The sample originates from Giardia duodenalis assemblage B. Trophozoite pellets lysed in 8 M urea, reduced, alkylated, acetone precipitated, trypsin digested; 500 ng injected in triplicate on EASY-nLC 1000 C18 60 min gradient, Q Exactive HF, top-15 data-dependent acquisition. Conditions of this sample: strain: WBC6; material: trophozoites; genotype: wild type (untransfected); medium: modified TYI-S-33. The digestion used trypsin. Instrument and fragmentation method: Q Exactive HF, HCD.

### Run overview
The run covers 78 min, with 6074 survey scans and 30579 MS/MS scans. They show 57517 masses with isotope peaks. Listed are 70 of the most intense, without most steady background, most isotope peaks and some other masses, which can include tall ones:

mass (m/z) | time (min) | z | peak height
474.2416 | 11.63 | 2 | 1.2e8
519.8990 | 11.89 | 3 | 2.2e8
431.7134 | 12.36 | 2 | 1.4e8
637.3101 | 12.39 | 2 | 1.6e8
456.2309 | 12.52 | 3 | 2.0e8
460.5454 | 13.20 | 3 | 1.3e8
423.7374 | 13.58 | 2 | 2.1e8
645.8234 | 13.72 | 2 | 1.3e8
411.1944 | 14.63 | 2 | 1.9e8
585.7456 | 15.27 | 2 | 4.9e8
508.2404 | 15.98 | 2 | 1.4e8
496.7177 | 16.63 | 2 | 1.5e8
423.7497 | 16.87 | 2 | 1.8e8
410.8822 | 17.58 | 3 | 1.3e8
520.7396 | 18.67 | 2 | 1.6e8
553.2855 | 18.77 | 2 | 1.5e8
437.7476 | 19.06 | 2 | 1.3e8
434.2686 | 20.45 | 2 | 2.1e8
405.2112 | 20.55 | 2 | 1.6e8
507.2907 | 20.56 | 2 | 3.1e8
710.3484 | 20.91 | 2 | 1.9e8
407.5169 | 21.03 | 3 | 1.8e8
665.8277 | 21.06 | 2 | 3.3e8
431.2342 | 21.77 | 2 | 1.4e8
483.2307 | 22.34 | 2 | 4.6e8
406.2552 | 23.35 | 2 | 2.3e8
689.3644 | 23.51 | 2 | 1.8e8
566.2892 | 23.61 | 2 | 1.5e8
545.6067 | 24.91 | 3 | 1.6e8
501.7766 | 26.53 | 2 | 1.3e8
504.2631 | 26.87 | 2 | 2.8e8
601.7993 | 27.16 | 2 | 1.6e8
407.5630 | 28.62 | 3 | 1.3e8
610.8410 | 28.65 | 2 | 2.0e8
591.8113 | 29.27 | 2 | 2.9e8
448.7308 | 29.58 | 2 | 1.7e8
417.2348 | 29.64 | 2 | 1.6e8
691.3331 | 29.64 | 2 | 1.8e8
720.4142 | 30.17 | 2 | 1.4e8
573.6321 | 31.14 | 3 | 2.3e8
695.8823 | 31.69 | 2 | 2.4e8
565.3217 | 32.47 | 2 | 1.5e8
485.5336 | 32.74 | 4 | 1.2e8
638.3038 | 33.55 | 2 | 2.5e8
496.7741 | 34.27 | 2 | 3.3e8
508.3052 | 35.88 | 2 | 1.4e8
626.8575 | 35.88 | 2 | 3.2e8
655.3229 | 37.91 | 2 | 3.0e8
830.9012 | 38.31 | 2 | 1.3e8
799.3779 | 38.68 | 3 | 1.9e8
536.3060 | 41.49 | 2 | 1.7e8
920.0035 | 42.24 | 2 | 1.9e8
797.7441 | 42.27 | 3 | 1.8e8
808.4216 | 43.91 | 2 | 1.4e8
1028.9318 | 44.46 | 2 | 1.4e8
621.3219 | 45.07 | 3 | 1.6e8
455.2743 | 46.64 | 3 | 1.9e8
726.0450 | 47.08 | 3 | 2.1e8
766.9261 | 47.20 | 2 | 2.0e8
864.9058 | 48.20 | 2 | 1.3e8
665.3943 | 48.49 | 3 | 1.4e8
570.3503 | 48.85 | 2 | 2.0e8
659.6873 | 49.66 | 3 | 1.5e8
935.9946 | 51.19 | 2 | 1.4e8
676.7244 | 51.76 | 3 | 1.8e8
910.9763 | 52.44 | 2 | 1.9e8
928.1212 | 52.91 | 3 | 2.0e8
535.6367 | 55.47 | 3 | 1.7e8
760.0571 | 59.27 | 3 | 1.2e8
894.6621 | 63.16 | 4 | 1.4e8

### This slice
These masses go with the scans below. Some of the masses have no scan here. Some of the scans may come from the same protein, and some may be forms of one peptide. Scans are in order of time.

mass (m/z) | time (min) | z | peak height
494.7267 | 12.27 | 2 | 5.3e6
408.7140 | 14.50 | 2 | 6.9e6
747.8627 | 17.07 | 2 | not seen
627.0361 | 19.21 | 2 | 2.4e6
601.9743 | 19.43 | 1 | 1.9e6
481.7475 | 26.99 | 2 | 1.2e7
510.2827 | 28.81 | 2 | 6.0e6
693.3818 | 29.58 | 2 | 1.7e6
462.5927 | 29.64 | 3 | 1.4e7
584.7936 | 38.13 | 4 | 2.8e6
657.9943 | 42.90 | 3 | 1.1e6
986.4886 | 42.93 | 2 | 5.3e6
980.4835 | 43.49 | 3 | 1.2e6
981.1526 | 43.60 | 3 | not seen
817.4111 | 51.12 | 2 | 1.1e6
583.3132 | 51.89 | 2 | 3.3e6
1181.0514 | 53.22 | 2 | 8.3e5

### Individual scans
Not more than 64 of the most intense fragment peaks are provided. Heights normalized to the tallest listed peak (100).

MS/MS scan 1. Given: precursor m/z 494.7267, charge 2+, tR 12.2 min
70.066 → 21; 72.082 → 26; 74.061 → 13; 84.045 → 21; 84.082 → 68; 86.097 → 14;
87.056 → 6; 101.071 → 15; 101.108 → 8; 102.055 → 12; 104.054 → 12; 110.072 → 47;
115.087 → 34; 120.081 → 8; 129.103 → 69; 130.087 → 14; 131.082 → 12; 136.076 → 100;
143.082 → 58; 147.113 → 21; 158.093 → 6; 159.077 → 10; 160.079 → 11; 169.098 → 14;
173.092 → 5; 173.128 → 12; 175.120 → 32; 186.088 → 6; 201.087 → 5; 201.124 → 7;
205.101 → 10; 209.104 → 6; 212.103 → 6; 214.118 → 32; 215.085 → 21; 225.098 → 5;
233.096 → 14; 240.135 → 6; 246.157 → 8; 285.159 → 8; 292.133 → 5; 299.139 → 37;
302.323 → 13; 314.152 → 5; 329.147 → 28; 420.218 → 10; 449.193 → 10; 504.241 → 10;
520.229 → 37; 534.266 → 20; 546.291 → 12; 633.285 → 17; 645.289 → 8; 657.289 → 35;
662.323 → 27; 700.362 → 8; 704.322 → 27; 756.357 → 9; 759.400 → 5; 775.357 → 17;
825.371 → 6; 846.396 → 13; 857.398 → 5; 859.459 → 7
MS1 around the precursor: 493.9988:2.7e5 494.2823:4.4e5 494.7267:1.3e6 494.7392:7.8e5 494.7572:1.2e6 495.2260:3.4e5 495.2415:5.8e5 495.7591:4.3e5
Peak identities:
175.120	y_1
449.193	y_3
520.229	y_4
657.289	y_5
329.147	y_5 2+
756.357	y_6
857.398	y_7
233.096	b_2
158.093	y_1-NH3
215.085	b_2-H2O
314.152	b_3-H2O
205.101	a_2
72.082	immonium V
74.061	immonium T
87.056	immonium N
104.054	immonium M
110.072	immonium H
Candidate: MTVHANC(+57.02)R 90%
Likely interfering peptide: AAAAAEEEAR (2+, m/z 494.74): b_2 143.082, b_3 214.118, y_2 246.157, y_4 504.241, y_5 633.285, y_6 704.322, y_7 775.357, y_8 846.396

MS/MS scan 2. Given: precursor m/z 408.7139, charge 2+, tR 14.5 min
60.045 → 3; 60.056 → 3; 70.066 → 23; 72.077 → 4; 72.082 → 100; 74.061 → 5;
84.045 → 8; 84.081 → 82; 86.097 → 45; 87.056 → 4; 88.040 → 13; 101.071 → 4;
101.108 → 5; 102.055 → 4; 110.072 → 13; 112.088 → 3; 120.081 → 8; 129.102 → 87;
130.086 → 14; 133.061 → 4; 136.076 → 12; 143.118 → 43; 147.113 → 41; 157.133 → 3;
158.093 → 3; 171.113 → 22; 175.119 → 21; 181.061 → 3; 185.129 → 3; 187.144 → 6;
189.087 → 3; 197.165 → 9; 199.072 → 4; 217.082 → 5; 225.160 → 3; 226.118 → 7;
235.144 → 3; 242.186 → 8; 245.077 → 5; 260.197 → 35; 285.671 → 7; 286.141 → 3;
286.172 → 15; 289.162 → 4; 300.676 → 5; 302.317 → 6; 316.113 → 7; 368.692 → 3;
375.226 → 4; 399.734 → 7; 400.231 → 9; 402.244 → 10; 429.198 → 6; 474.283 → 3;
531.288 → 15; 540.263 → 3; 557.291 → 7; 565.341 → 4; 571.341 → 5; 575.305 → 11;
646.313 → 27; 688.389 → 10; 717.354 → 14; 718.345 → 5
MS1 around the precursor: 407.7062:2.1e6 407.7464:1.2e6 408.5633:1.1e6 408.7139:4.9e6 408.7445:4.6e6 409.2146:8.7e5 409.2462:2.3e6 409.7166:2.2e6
Peak identities:
175.119	y_1
289.162	y_2
402.244	y_3
531.288	y_4
646.313	y_5
717.354	y_6
171.113	b_2
286.141	b_3
158.093	y_1-NH3
143.118	a_2
316.113	internal ADE
429.198	internal ADEL
72.082	immonium V
84.045	immonium E-H2O
86.097	immonium L/I
87.056	immonium N
88.040	immonium D
102.055	immonium E
112.088	immonium R-NH3
Candidate: VADELNR 99%
From: Alpha-10 giardin (QR46_2511, A0A132NTT8)
Likely interfering peptide: KLAEDLK (2+, m/z 408.74): y_1 147.113, b_2 242.186, y_2 260.197, y_3 375.226, b_5 557.291, y_5 575.305, y_6 688.389

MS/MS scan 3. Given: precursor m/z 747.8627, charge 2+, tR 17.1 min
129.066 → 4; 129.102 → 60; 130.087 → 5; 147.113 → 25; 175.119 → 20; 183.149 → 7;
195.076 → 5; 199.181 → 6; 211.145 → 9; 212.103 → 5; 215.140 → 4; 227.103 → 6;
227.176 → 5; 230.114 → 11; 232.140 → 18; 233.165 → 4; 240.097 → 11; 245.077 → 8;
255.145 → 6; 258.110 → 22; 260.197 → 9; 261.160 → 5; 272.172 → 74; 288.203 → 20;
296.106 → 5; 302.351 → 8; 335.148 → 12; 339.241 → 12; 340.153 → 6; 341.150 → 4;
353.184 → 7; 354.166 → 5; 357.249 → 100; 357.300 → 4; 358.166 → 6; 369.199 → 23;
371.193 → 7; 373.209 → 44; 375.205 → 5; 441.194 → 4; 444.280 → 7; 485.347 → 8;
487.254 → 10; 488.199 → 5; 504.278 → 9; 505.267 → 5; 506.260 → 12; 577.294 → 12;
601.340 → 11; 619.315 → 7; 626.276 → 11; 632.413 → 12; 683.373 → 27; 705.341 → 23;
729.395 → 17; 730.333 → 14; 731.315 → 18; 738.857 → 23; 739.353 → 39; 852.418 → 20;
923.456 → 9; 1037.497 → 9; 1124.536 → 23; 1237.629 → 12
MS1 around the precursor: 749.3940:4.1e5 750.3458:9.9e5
Peak identities:
175.119	y_1
232.140	y_2
369.199	y_3
506.260	y_4
577.294	y_5
705.341	y_6
353.184	y_6 2+
852.418	y_7
923.456	y_8
1037.497	y_9
1124.536	y_10
1237.629	y_11
619.315	y_11 2+
258.110	b_2
371.193	b_3
240.097	b_2-H2O
354.166	b_3-NH3
441.194	b_4-NH3
626.276	b_6-NH3
230.114	a_2
738.857	precursor-H2O 2+
739.353	precursor-NH3 2+
Candidate: QEISNAFQAHHGR 99%
From: Alpha-10 giardin (QR46_2511, A0A132NTT8)

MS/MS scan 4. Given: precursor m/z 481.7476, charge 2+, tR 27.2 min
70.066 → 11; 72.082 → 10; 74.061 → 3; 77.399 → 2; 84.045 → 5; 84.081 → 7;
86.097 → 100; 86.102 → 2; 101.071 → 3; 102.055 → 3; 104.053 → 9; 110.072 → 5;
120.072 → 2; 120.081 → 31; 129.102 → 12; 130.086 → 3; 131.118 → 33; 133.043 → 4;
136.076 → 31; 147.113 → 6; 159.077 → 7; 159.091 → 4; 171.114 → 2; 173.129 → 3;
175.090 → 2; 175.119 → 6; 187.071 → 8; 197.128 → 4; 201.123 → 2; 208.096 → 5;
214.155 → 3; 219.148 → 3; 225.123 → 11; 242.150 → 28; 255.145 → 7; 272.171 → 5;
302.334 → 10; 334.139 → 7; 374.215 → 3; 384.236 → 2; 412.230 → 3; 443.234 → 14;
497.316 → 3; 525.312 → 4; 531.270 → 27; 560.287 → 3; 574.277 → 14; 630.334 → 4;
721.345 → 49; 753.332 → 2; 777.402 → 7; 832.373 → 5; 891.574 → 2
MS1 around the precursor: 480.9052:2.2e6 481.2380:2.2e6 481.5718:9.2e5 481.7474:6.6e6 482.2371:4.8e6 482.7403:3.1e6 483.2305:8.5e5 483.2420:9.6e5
Peak identities:
175.119	y_1
272.171	y_2
443.234	y_4
574.277	y_5
721.345	y_6
242.150	b_2
255.145	y_2-NH3
832.373	y_7-NH3
225.123	b_2-NH3
214.155	a_2
70.066	immonium P
84.045	immonium Q-NH3
86.097	immonium L/I
101.071	immonium Q
104.053	immonium M
120.081	immonium F
Candidate: LQFMGNPR 99%
Likely interfering peptide: GEFVPC(+57.02)VR (2+, m/z 482.24): b_2 187.071, b_3 334.139, y_4 531.270, y_5 630.334, y_6 777.402

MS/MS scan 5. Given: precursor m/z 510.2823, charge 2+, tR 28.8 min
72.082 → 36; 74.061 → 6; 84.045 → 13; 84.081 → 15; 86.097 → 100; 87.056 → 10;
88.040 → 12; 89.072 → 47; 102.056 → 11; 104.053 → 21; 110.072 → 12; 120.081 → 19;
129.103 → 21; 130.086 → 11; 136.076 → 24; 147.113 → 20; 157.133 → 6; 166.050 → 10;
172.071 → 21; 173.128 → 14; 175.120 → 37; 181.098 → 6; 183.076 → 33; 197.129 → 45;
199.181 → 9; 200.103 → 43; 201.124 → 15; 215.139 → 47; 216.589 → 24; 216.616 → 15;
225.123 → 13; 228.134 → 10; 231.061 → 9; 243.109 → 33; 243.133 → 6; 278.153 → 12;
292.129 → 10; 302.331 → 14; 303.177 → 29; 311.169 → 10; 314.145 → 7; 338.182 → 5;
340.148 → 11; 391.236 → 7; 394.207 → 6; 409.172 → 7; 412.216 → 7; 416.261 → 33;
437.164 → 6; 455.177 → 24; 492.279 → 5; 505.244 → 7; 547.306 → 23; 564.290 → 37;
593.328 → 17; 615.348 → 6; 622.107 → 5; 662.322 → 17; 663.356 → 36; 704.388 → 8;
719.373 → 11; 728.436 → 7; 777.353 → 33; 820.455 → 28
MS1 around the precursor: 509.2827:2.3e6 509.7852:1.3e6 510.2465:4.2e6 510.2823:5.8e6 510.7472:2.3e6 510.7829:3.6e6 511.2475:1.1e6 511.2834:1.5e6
Peak identities:
147.113	y_1
278.153	y_2
391.236	y_3
492.279	y_4
593.328	y_5
820.455	y_7
200.103	b_2
314.145	b_3
129.103	y_1-H2O
130.086	y_1-NH3
183.076	b_2-NH3
74.061	immonium T
84.045	immonium Q-NH3
84.081	immonium K-NH3
86.097	immonium L/I
87.056	immonium N
104.053	immonium M
Candidate: AQNLTTLMK 99%
From: Alpha-10 giardin (QR46_2511, A0A132NTT8)

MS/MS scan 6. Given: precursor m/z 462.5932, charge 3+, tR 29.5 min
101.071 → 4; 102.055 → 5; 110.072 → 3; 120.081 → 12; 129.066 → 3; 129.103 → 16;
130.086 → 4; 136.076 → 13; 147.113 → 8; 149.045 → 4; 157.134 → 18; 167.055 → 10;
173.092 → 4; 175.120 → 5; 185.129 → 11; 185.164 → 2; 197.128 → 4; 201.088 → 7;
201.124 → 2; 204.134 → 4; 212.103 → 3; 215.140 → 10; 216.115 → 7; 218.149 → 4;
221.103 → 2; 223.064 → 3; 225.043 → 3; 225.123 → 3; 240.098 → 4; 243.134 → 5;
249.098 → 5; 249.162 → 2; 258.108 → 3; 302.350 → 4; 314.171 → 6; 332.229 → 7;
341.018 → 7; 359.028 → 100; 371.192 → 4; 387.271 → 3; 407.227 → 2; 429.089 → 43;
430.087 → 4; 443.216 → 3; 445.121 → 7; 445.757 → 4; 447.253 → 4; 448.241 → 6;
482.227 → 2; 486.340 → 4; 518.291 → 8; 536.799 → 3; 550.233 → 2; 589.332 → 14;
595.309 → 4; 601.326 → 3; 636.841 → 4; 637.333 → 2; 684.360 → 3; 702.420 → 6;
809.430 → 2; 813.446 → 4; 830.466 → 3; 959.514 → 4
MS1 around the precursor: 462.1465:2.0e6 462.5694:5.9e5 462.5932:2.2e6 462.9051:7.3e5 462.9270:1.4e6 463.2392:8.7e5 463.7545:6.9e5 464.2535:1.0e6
Peak identities:
147.113	y_1
204.134	y_2
332.229	y_3
447.253	y_4
518.291	y_5
589.332	y_6
702.420	y_7
830.466	y_8
959.514	y_9
536.799	y_10 2+
601.326	y_11 2+
636.841	y_12 2+
185.129	b_2
314.171	b_3
684.360	b_6
129.103	y_1-H2O
130.086	y_1-NH3
813.446	y_8-NH3
407.227	y_8-NH3 2+
157.134	a_2
258.108	internal AAD
371.192	internal LEQ
443.216	internal AELE
101.071	immonium Q
102.055	immonium E
Candidate: LAELEQLAADKGK 99%

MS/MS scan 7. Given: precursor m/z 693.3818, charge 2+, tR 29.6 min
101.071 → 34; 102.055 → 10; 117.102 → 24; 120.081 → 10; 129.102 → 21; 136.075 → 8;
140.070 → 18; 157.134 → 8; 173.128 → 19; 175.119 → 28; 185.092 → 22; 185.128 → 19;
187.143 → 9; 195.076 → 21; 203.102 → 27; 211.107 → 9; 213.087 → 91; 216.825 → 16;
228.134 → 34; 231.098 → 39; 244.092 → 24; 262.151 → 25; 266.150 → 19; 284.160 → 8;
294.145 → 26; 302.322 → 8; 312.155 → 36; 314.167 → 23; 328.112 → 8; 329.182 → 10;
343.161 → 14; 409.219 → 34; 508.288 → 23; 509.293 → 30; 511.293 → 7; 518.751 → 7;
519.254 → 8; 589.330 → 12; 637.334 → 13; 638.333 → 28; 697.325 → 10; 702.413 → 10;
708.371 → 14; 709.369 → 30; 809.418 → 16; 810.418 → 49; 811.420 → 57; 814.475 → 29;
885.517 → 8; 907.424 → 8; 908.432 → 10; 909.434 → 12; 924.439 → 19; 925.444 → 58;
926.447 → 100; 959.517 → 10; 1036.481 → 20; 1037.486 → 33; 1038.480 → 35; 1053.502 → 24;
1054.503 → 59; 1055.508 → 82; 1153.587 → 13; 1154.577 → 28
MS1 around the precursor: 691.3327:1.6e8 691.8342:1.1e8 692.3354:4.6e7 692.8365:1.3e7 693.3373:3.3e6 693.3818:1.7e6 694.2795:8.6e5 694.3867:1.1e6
Same neutral mass as scan 6, at another charge and at about the same time. The peaks in common include scan 6's b_2, b_3, y_6, y_7 and y_9.
Peak identities:
589.330	y_6
702.413	y_7
959.517	y_9
185.128	b_2
314.167	b_3
129.102	y_1-H2O
157.134	a_2
101.071	immonium Q
102.055	immonium E
Candidate: LAELEQLAADKGK 90%

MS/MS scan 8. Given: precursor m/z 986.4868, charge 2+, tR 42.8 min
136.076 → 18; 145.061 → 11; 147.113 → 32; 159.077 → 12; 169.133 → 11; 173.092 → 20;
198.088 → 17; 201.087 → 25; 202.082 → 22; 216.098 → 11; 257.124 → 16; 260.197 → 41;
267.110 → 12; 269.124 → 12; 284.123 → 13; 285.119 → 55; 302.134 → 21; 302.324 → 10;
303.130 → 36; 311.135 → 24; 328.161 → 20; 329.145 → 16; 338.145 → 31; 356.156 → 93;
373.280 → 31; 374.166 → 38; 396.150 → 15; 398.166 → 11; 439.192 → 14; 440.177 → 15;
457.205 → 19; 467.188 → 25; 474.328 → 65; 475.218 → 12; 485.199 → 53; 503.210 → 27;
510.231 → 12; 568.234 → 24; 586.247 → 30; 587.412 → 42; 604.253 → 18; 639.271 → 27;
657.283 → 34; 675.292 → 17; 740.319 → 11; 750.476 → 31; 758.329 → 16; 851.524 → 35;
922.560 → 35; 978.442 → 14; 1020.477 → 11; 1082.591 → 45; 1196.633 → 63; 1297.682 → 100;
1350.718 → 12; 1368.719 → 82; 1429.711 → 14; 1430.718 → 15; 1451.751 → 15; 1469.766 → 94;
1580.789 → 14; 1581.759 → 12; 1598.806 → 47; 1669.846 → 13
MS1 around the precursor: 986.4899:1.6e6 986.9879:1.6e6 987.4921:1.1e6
Peak identities:
147.113	y_1
260.197	y_2
373.280	y_3
474.328	y_4
587.412	y_5
750.476	y_6
851.524	y_7
922.560	y_8
1082.591	y_9
1196.633	y_10
1297.682	y_11
1368.719	y_12
1469.766	y_13
1598.806	y_14
1669.846	y_15
145.061	b_2
202.082	b_3
303.130	b_4
374.166	b_5
503.210	b_6
604.253	b_7
675.292	b_8
1350.718	y_12-H2O
1451.751	y_13-H2O
1580.789	y_14-H2O
285.119	b_4-H2O
356.156	b_5-H2O
485.199	b_6-H2O
586.247	b_7-H2O
657.283	b_8-H2O
758.329	b_9-H2O
475.218	a_6
159.077	internal GT
173.092	internal TA
198.088	internal TN-H2O
201.087	internal AE
216.098	internal TN
284.123	internal TAE-H2O
302.134	internal TAE
136.076	immonium Y
Candidate: SGGTAETATNC(+57.02)ATYLTLLK 99%

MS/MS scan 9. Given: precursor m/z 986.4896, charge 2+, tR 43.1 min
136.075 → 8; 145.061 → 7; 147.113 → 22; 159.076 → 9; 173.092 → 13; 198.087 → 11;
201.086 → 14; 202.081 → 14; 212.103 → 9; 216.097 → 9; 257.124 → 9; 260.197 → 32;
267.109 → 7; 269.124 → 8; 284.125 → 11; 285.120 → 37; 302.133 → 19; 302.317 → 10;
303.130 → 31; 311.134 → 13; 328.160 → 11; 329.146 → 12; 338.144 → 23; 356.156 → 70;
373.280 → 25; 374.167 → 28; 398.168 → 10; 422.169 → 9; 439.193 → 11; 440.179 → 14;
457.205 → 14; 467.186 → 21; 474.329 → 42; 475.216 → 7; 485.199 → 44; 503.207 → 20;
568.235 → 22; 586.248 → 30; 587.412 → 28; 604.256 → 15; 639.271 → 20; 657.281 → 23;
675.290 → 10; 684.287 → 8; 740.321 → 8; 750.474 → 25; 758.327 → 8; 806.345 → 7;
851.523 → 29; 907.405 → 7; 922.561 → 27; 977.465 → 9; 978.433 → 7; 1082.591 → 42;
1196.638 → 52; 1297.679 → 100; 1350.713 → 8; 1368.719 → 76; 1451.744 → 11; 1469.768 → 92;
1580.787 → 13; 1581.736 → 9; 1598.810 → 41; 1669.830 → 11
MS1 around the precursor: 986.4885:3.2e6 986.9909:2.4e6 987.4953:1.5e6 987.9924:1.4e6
Same precursor as scan 8 and at about the same time. The peaks in common include that scan's y_7, y_8, y_9, y_10, y_11, y_12, y_13 and y_14.
Peak identities:
147.113	y_1
260.197	y_2
373.280	y_3
474.329	y_4
587.412	y_5
750.474	y_6
851.523	y_7
922.561	y_8
1082.591	y_9
1196.638	y_10
1297.679	y_11
1368.719	y_12
1469.768	y_13
1598.810	y_14
145.061	b_2
202.081	b_3
303.130	b_4
374.167	b_5
503.207	b_6
604.256	b_7
675.290	b_8
1350.713	y_12-H2O
1451.744	y_13-H2O
1580.787	y_14-H2O
285.120	b_4-H2O
356.156	b_5-H2O
485.199	b_6-H2O
586.248	b_7-H2O
657.281	b_8-H2O
758.327	b_9-H2O
475.216	a_6
159.076	internal GT
173.092	internal TA
198.087	internal TN-H2O
201.086	internal AE
216.097	internal TN
284.125	internal TAE-H2O
302.133	internal TAE
136.075	immonium Y
Candidate: SGGTAETATNC(+57.02)ATYLTLLK 99%

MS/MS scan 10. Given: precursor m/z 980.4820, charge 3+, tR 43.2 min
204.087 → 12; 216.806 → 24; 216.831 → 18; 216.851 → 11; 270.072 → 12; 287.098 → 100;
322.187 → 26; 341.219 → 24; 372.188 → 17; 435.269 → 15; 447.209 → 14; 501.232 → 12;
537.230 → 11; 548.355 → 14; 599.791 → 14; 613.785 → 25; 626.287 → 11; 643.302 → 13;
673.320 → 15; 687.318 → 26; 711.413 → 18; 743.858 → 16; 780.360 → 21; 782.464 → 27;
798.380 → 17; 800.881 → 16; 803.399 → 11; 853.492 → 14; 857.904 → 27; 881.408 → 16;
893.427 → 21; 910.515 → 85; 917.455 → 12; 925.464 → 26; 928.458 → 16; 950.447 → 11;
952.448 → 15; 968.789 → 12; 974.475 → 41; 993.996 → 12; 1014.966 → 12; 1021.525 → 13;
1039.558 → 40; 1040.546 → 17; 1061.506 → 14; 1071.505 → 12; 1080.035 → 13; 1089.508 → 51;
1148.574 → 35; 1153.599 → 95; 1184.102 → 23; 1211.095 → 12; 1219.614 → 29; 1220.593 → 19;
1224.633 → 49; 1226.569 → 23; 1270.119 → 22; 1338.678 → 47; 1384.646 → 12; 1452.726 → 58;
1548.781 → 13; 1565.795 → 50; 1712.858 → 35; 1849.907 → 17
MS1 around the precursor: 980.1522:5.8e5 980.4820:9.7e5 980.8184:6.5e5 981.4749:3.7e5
Peak identities:
322.187	y_2
435.269	y_3
548.355	y_4
711.413	y_5
782.464	y_6
853.492	y_7
910.515	y_8
1039.558	y_9
1153.599	y_10
1224.633	y_11
1338.678	y_12
1452.726	y_13
1565.795	y_14
1712.858	y_15
1849.907	y_16
925.464	y_16 2+
993.996	y_17 2+
1080.035	y_19 2+
1148.574	y_20 2+
1184.102	y_21 2+
1219.614	y_22 2+
1270.119	y_23 2+
287.098	b_3
501.232	b_5
643.302	b_7
780.360	b_8
881.408	b_9
952.448	b_10
1089.508	b_11
1226.569	b_12
613.785	b_12 2+
687.318	b_13 2+
743.858	b_14 2+
800.881	b_15 2+
857.904	b_16 2+
893.427	b_17 2+
950.447	b_18 2+
1014.966	b_19 2+
1548.781	y_14-NH3
1211.095	y_22-NH3 2+
270.072	b_3-NH3
626.287	b_7-NH3
1071.505	b_11-H2O
1061.506	a_11
974.475	precursor-NH3 3+
447.209	internal HTAH
Candidate: GNDLTAAHTAHHFLNNANEGAAYLIFR selected as M+1 99%
From: Alpha-10 giardin (QR46_2511, A0A132NTT8)

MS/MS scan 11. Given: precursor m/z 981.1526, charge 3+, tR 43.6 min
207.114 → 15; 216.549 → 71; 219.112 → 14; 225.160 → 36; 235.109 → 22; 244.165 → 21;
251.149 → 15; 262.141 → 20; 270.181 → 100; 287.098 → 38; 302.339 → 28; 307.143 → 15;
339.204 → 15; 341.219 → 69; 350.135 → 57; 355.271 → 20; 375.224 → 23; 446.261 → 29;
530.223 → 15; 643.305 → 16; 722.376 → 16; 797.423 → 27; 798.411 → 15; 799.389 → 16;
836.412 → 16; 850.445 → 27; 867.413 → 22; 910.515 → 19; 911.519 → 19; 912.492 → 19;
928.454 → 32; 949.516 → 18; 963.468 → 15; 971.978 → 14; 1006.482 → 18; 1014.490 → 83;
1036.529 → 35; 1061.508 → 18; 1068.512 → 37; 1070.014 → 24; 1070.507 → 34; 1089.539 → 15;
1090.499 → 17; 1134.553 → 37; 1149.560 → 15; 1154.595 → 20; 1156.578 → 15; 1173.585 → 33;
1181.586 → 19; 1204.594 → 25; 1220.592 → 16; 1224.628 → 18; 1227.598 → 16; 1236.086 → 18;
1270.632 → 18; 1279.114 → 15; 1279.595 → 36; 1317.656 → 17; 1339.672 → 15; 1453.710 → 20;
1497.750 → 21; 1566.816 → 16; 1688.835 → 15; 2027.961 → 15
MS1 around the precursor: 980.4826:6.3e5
Peak identities:
910.515	y_8
1224.628	y_11
1339.672	y_12
1453.710	y_13
1566.816	y_14
1270.632	y_23 2+
287.098	b_3
643.305	b_7
911.519	y_8 13C
Candidate: GNDLTAAHTAHHFLNN(+0.98)ANEGAAYLIFR selected as M+2 40% or GNDLTAAHTAHHFLNNAN(+0.98)EGAAYLIFR selected as M+2 10%
From: Alpha-10 giardin (QR46_2511, A0A132NTT8), if the peptide is right

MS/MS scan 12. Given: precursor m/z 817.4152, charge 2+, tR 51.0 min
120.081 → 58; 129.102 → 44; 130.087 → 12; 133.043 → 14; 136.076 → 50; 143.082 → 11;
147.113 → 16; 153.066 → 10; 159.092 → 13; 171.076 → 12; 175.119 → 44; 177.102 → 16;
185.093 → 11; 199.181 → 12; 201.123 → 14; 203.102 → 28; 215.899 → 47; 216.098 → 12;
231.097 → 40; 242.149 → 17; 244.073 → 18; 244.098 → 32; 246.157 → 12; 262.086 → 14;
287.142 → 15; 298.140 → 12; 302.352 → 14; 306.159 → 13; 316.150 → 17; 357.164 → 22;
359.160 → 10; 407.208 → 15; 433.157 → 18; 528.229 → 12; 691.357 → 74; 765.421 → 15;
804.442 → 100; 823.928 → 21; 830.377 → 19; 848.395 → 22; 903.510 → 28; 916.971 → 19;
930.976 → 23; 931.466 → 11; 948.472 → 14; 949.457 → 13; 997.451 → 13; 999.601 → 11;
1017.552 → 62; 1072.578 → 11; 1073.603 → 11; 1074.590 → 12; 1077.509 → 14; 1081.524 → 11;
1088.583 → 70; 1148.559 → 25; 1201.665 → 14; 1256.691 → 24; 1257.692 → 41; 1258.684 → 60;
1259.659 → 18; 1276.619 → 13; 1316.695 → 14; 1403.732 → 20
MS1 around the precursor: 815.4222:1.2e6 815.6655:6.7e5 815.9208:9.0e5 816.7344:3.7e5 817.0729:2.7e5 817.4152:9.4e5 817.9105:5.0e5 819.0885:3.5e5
Peak identities:
175.119	y_1
306.159	y_2
407.208	y_3
691.357	y_6
804.442	y_7
903.510	y_8
1017.552	y_9
1088.583	y_10
1201.665	y_11
1316.695	y_12
1403.732	y_13
231.097	b_2
433.157	b_4
528.229	b_5-H2O
203.102	a_2
298.140	internal SDL-H2O
316.150	internal SDL
Candidate: TESDLANVLGNLTMR 99%

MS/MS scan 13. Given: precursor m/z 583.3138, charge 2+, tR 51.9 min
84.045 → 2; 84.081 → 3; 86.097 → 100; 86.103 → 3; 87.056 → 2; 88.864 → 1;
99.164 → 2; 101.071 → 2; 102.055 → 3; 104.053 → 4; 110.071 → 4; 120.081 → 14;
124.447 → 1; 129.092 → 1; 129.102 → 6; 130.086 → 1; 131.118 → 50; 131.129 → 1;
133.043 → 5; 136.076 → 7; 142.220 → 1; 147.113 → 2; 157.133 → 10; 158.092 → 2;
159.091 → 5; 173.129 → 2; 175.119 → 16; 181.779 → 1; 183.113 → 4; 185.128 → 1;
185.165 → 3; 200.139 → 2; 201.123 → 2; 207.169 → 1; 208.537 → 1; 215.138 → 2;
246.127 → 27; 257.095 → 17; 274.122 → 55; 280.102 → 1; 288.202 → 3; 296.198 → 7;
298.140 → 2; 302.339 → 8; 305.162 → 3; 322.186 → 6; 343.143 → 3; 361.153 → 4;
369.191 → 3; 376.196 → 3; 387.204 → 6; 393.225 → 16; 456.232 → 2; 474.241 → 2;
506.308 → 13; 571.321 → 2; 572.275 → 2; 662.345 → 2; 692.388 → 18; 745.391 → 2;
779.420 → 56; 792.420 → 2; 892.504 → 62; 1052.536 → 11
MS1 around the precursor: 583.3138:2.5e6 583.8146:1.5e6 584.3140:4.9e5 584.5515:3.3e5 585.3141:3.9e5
Peak identities:
175.119	y_1
322.186	y_2
393.225	y_3
506.308	y_4
692.388	y_5
779.420	y_6
892.504	y_7
1052.536	y_8
274.122	b_2
387.204	b_3
474.241	b_4
158.092	y_1-NH3
305.162	y_2-NH3
376.196	y_3-NH3
369.191	b_3-H2O
456.232	b_4-H2O
246.127	a_2
157.133	internal IA-CO
173.129	internal LS-CO
183.113	internal LS-H2O
185.128	internal IA
201.123	internal LS
343.143	internal C(+57.02)LS-H2O
361.153	internal C(+57.02)LS
86.097	immonium L/I
120.081	immonium F
133.043	immonium C(cam)
159.091	immonium W
Candidate: LC(+57.02)LSWIAFR 99%
From: Alpha-10 giardin (QR46_2511, A0A132NTT8)

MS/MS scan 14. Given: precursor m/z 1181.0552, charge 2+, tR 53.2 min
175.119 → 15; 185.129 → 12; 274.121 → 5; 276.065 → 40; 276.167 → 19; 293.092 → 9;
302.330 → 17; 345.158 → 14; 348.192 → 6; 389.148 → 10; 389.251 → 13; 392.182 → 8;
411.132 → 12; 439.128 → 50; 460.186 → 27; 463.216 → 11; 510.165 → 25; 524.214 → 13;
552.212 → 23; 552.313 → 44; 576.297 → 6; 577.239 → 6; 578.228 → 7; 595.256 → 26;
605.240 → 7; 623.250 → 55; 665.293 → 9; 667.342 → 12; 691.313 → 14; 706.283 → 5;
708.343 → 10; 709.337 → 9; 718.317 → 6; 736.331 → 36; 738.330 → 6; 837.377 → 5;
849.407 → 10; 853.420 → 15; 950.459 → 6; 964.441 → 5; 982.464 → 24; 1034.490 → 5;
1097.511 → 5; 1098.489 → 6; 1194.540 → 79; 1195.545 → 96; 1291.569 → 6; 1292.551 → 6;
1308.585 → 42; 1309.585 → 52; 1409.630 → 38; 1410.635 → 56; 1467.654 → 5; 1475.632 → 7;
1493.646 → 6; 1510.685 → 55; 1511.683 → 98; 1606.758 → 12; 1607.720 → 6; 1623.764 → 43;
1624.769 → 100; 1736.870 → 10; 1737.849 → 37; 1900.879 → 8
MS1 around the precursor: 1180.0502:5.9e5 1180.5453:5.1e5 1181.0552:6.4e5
Peak identities:
175.119	y_1
276.167	y_2
389.251	y_3
552.313	y_4
667.342	y_5
853.420	y_6
982.464	y_7
1194.540	y_9
1308.585	y_10
1409.630	y_11
1510.685	y_12
1623.764	y_13
185.129	b_2
345.158	b_3
460.186	b_4
623.250	b_5
736.331	b_6
849.407	b_7
950.459	b_8
964.441	y_7-H2O
1291.569	y_10-NH3
1493.646	y_12-NH3
605.240	b_5-H2O
718.317	b_6-H2O
595.256	a_5
708.343	a_6
274.121	internal IC(+57.02)
276.065	internal C(+57.02)D
389.148	internal IC(+57.02)D
392.182	internal DYI
439.128	internal C(+57.02)DY
552.212	internal IC(+57.02)DY
1195.545	y_9 13C
1309.585	y_10 13C
1410.635	y_11 13C
1511.683	y_12 13C
1624.769	y_13 13C
Candidate: AIC(+57.02)DYILTTNPDEWDYITR selected as M+2 99%
From: Alpha-10 giardin (QR46_2511, A0A132NTT8)

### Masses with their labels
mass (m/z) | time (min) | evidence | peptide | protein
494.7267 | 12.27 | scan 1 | MTVHANC(+57.02)R | -
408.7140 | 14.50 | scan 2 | VADELNR | Alpha-10 giardin (A0A132NTT8)
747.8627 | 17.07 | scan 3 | QEISNAFQAHHGR | Alpha-10 giardin (A0A132NTT8)
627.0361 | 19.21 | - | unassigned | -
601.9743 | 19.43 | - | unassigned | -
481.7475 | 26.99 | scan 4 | LQFMGNPR | -
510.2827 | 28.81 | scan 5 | AQNLTTLMK | Alpha-10 giardin (A0A132NTT8)
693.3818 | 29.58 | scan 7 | LAELEQLAADKGK | -
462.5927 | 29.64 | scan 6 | LAELEQLAADKGK | -
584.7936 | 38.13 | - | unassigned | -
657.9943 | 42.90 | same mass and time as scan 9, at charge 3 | SGGTAETATNC(+57.02)ATYLTLLK | -
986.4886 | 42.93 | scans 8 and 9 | SGGTAETATNC(+57.02)ATYLTLLK | -
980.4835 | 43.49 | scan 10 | GNDLTAAHTAHHFLNNANEGAAYLIFR selected as M+1 | Alpha-10 giardin (A0A132NTT8)
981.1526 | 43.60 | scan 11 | GNDLTAAHTAHHFLNN(+0.98)ANEGAAYLIFR selected as M+2 (only a guess) | Alpha-10 giardin (A0A132NTT8), if the peptide is right
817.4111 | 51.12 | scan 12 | TESDLANVLGNLTMR | -
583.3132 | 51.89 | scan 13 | LC(+57.02)LSWIAFR | Alpha-10 giardin (A0A132NTT8)
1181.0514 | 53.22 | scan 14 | AIC(+57.02)DYILTTNPDEWDYITR selected as M+2 | Alpha-10 giardin (A0A132NTT8)

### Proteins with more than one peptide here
- Scans 2, 3, 5, 10, 13 and 14: 6 peptides of Alpha-10 giardin (QR46_2511, A0A132NTT8). These scans cover residues 37-43, 66-78, 109-117, 124-142, 169-177 and 242-268 of its 326 residues. Scan 11 may belong here too.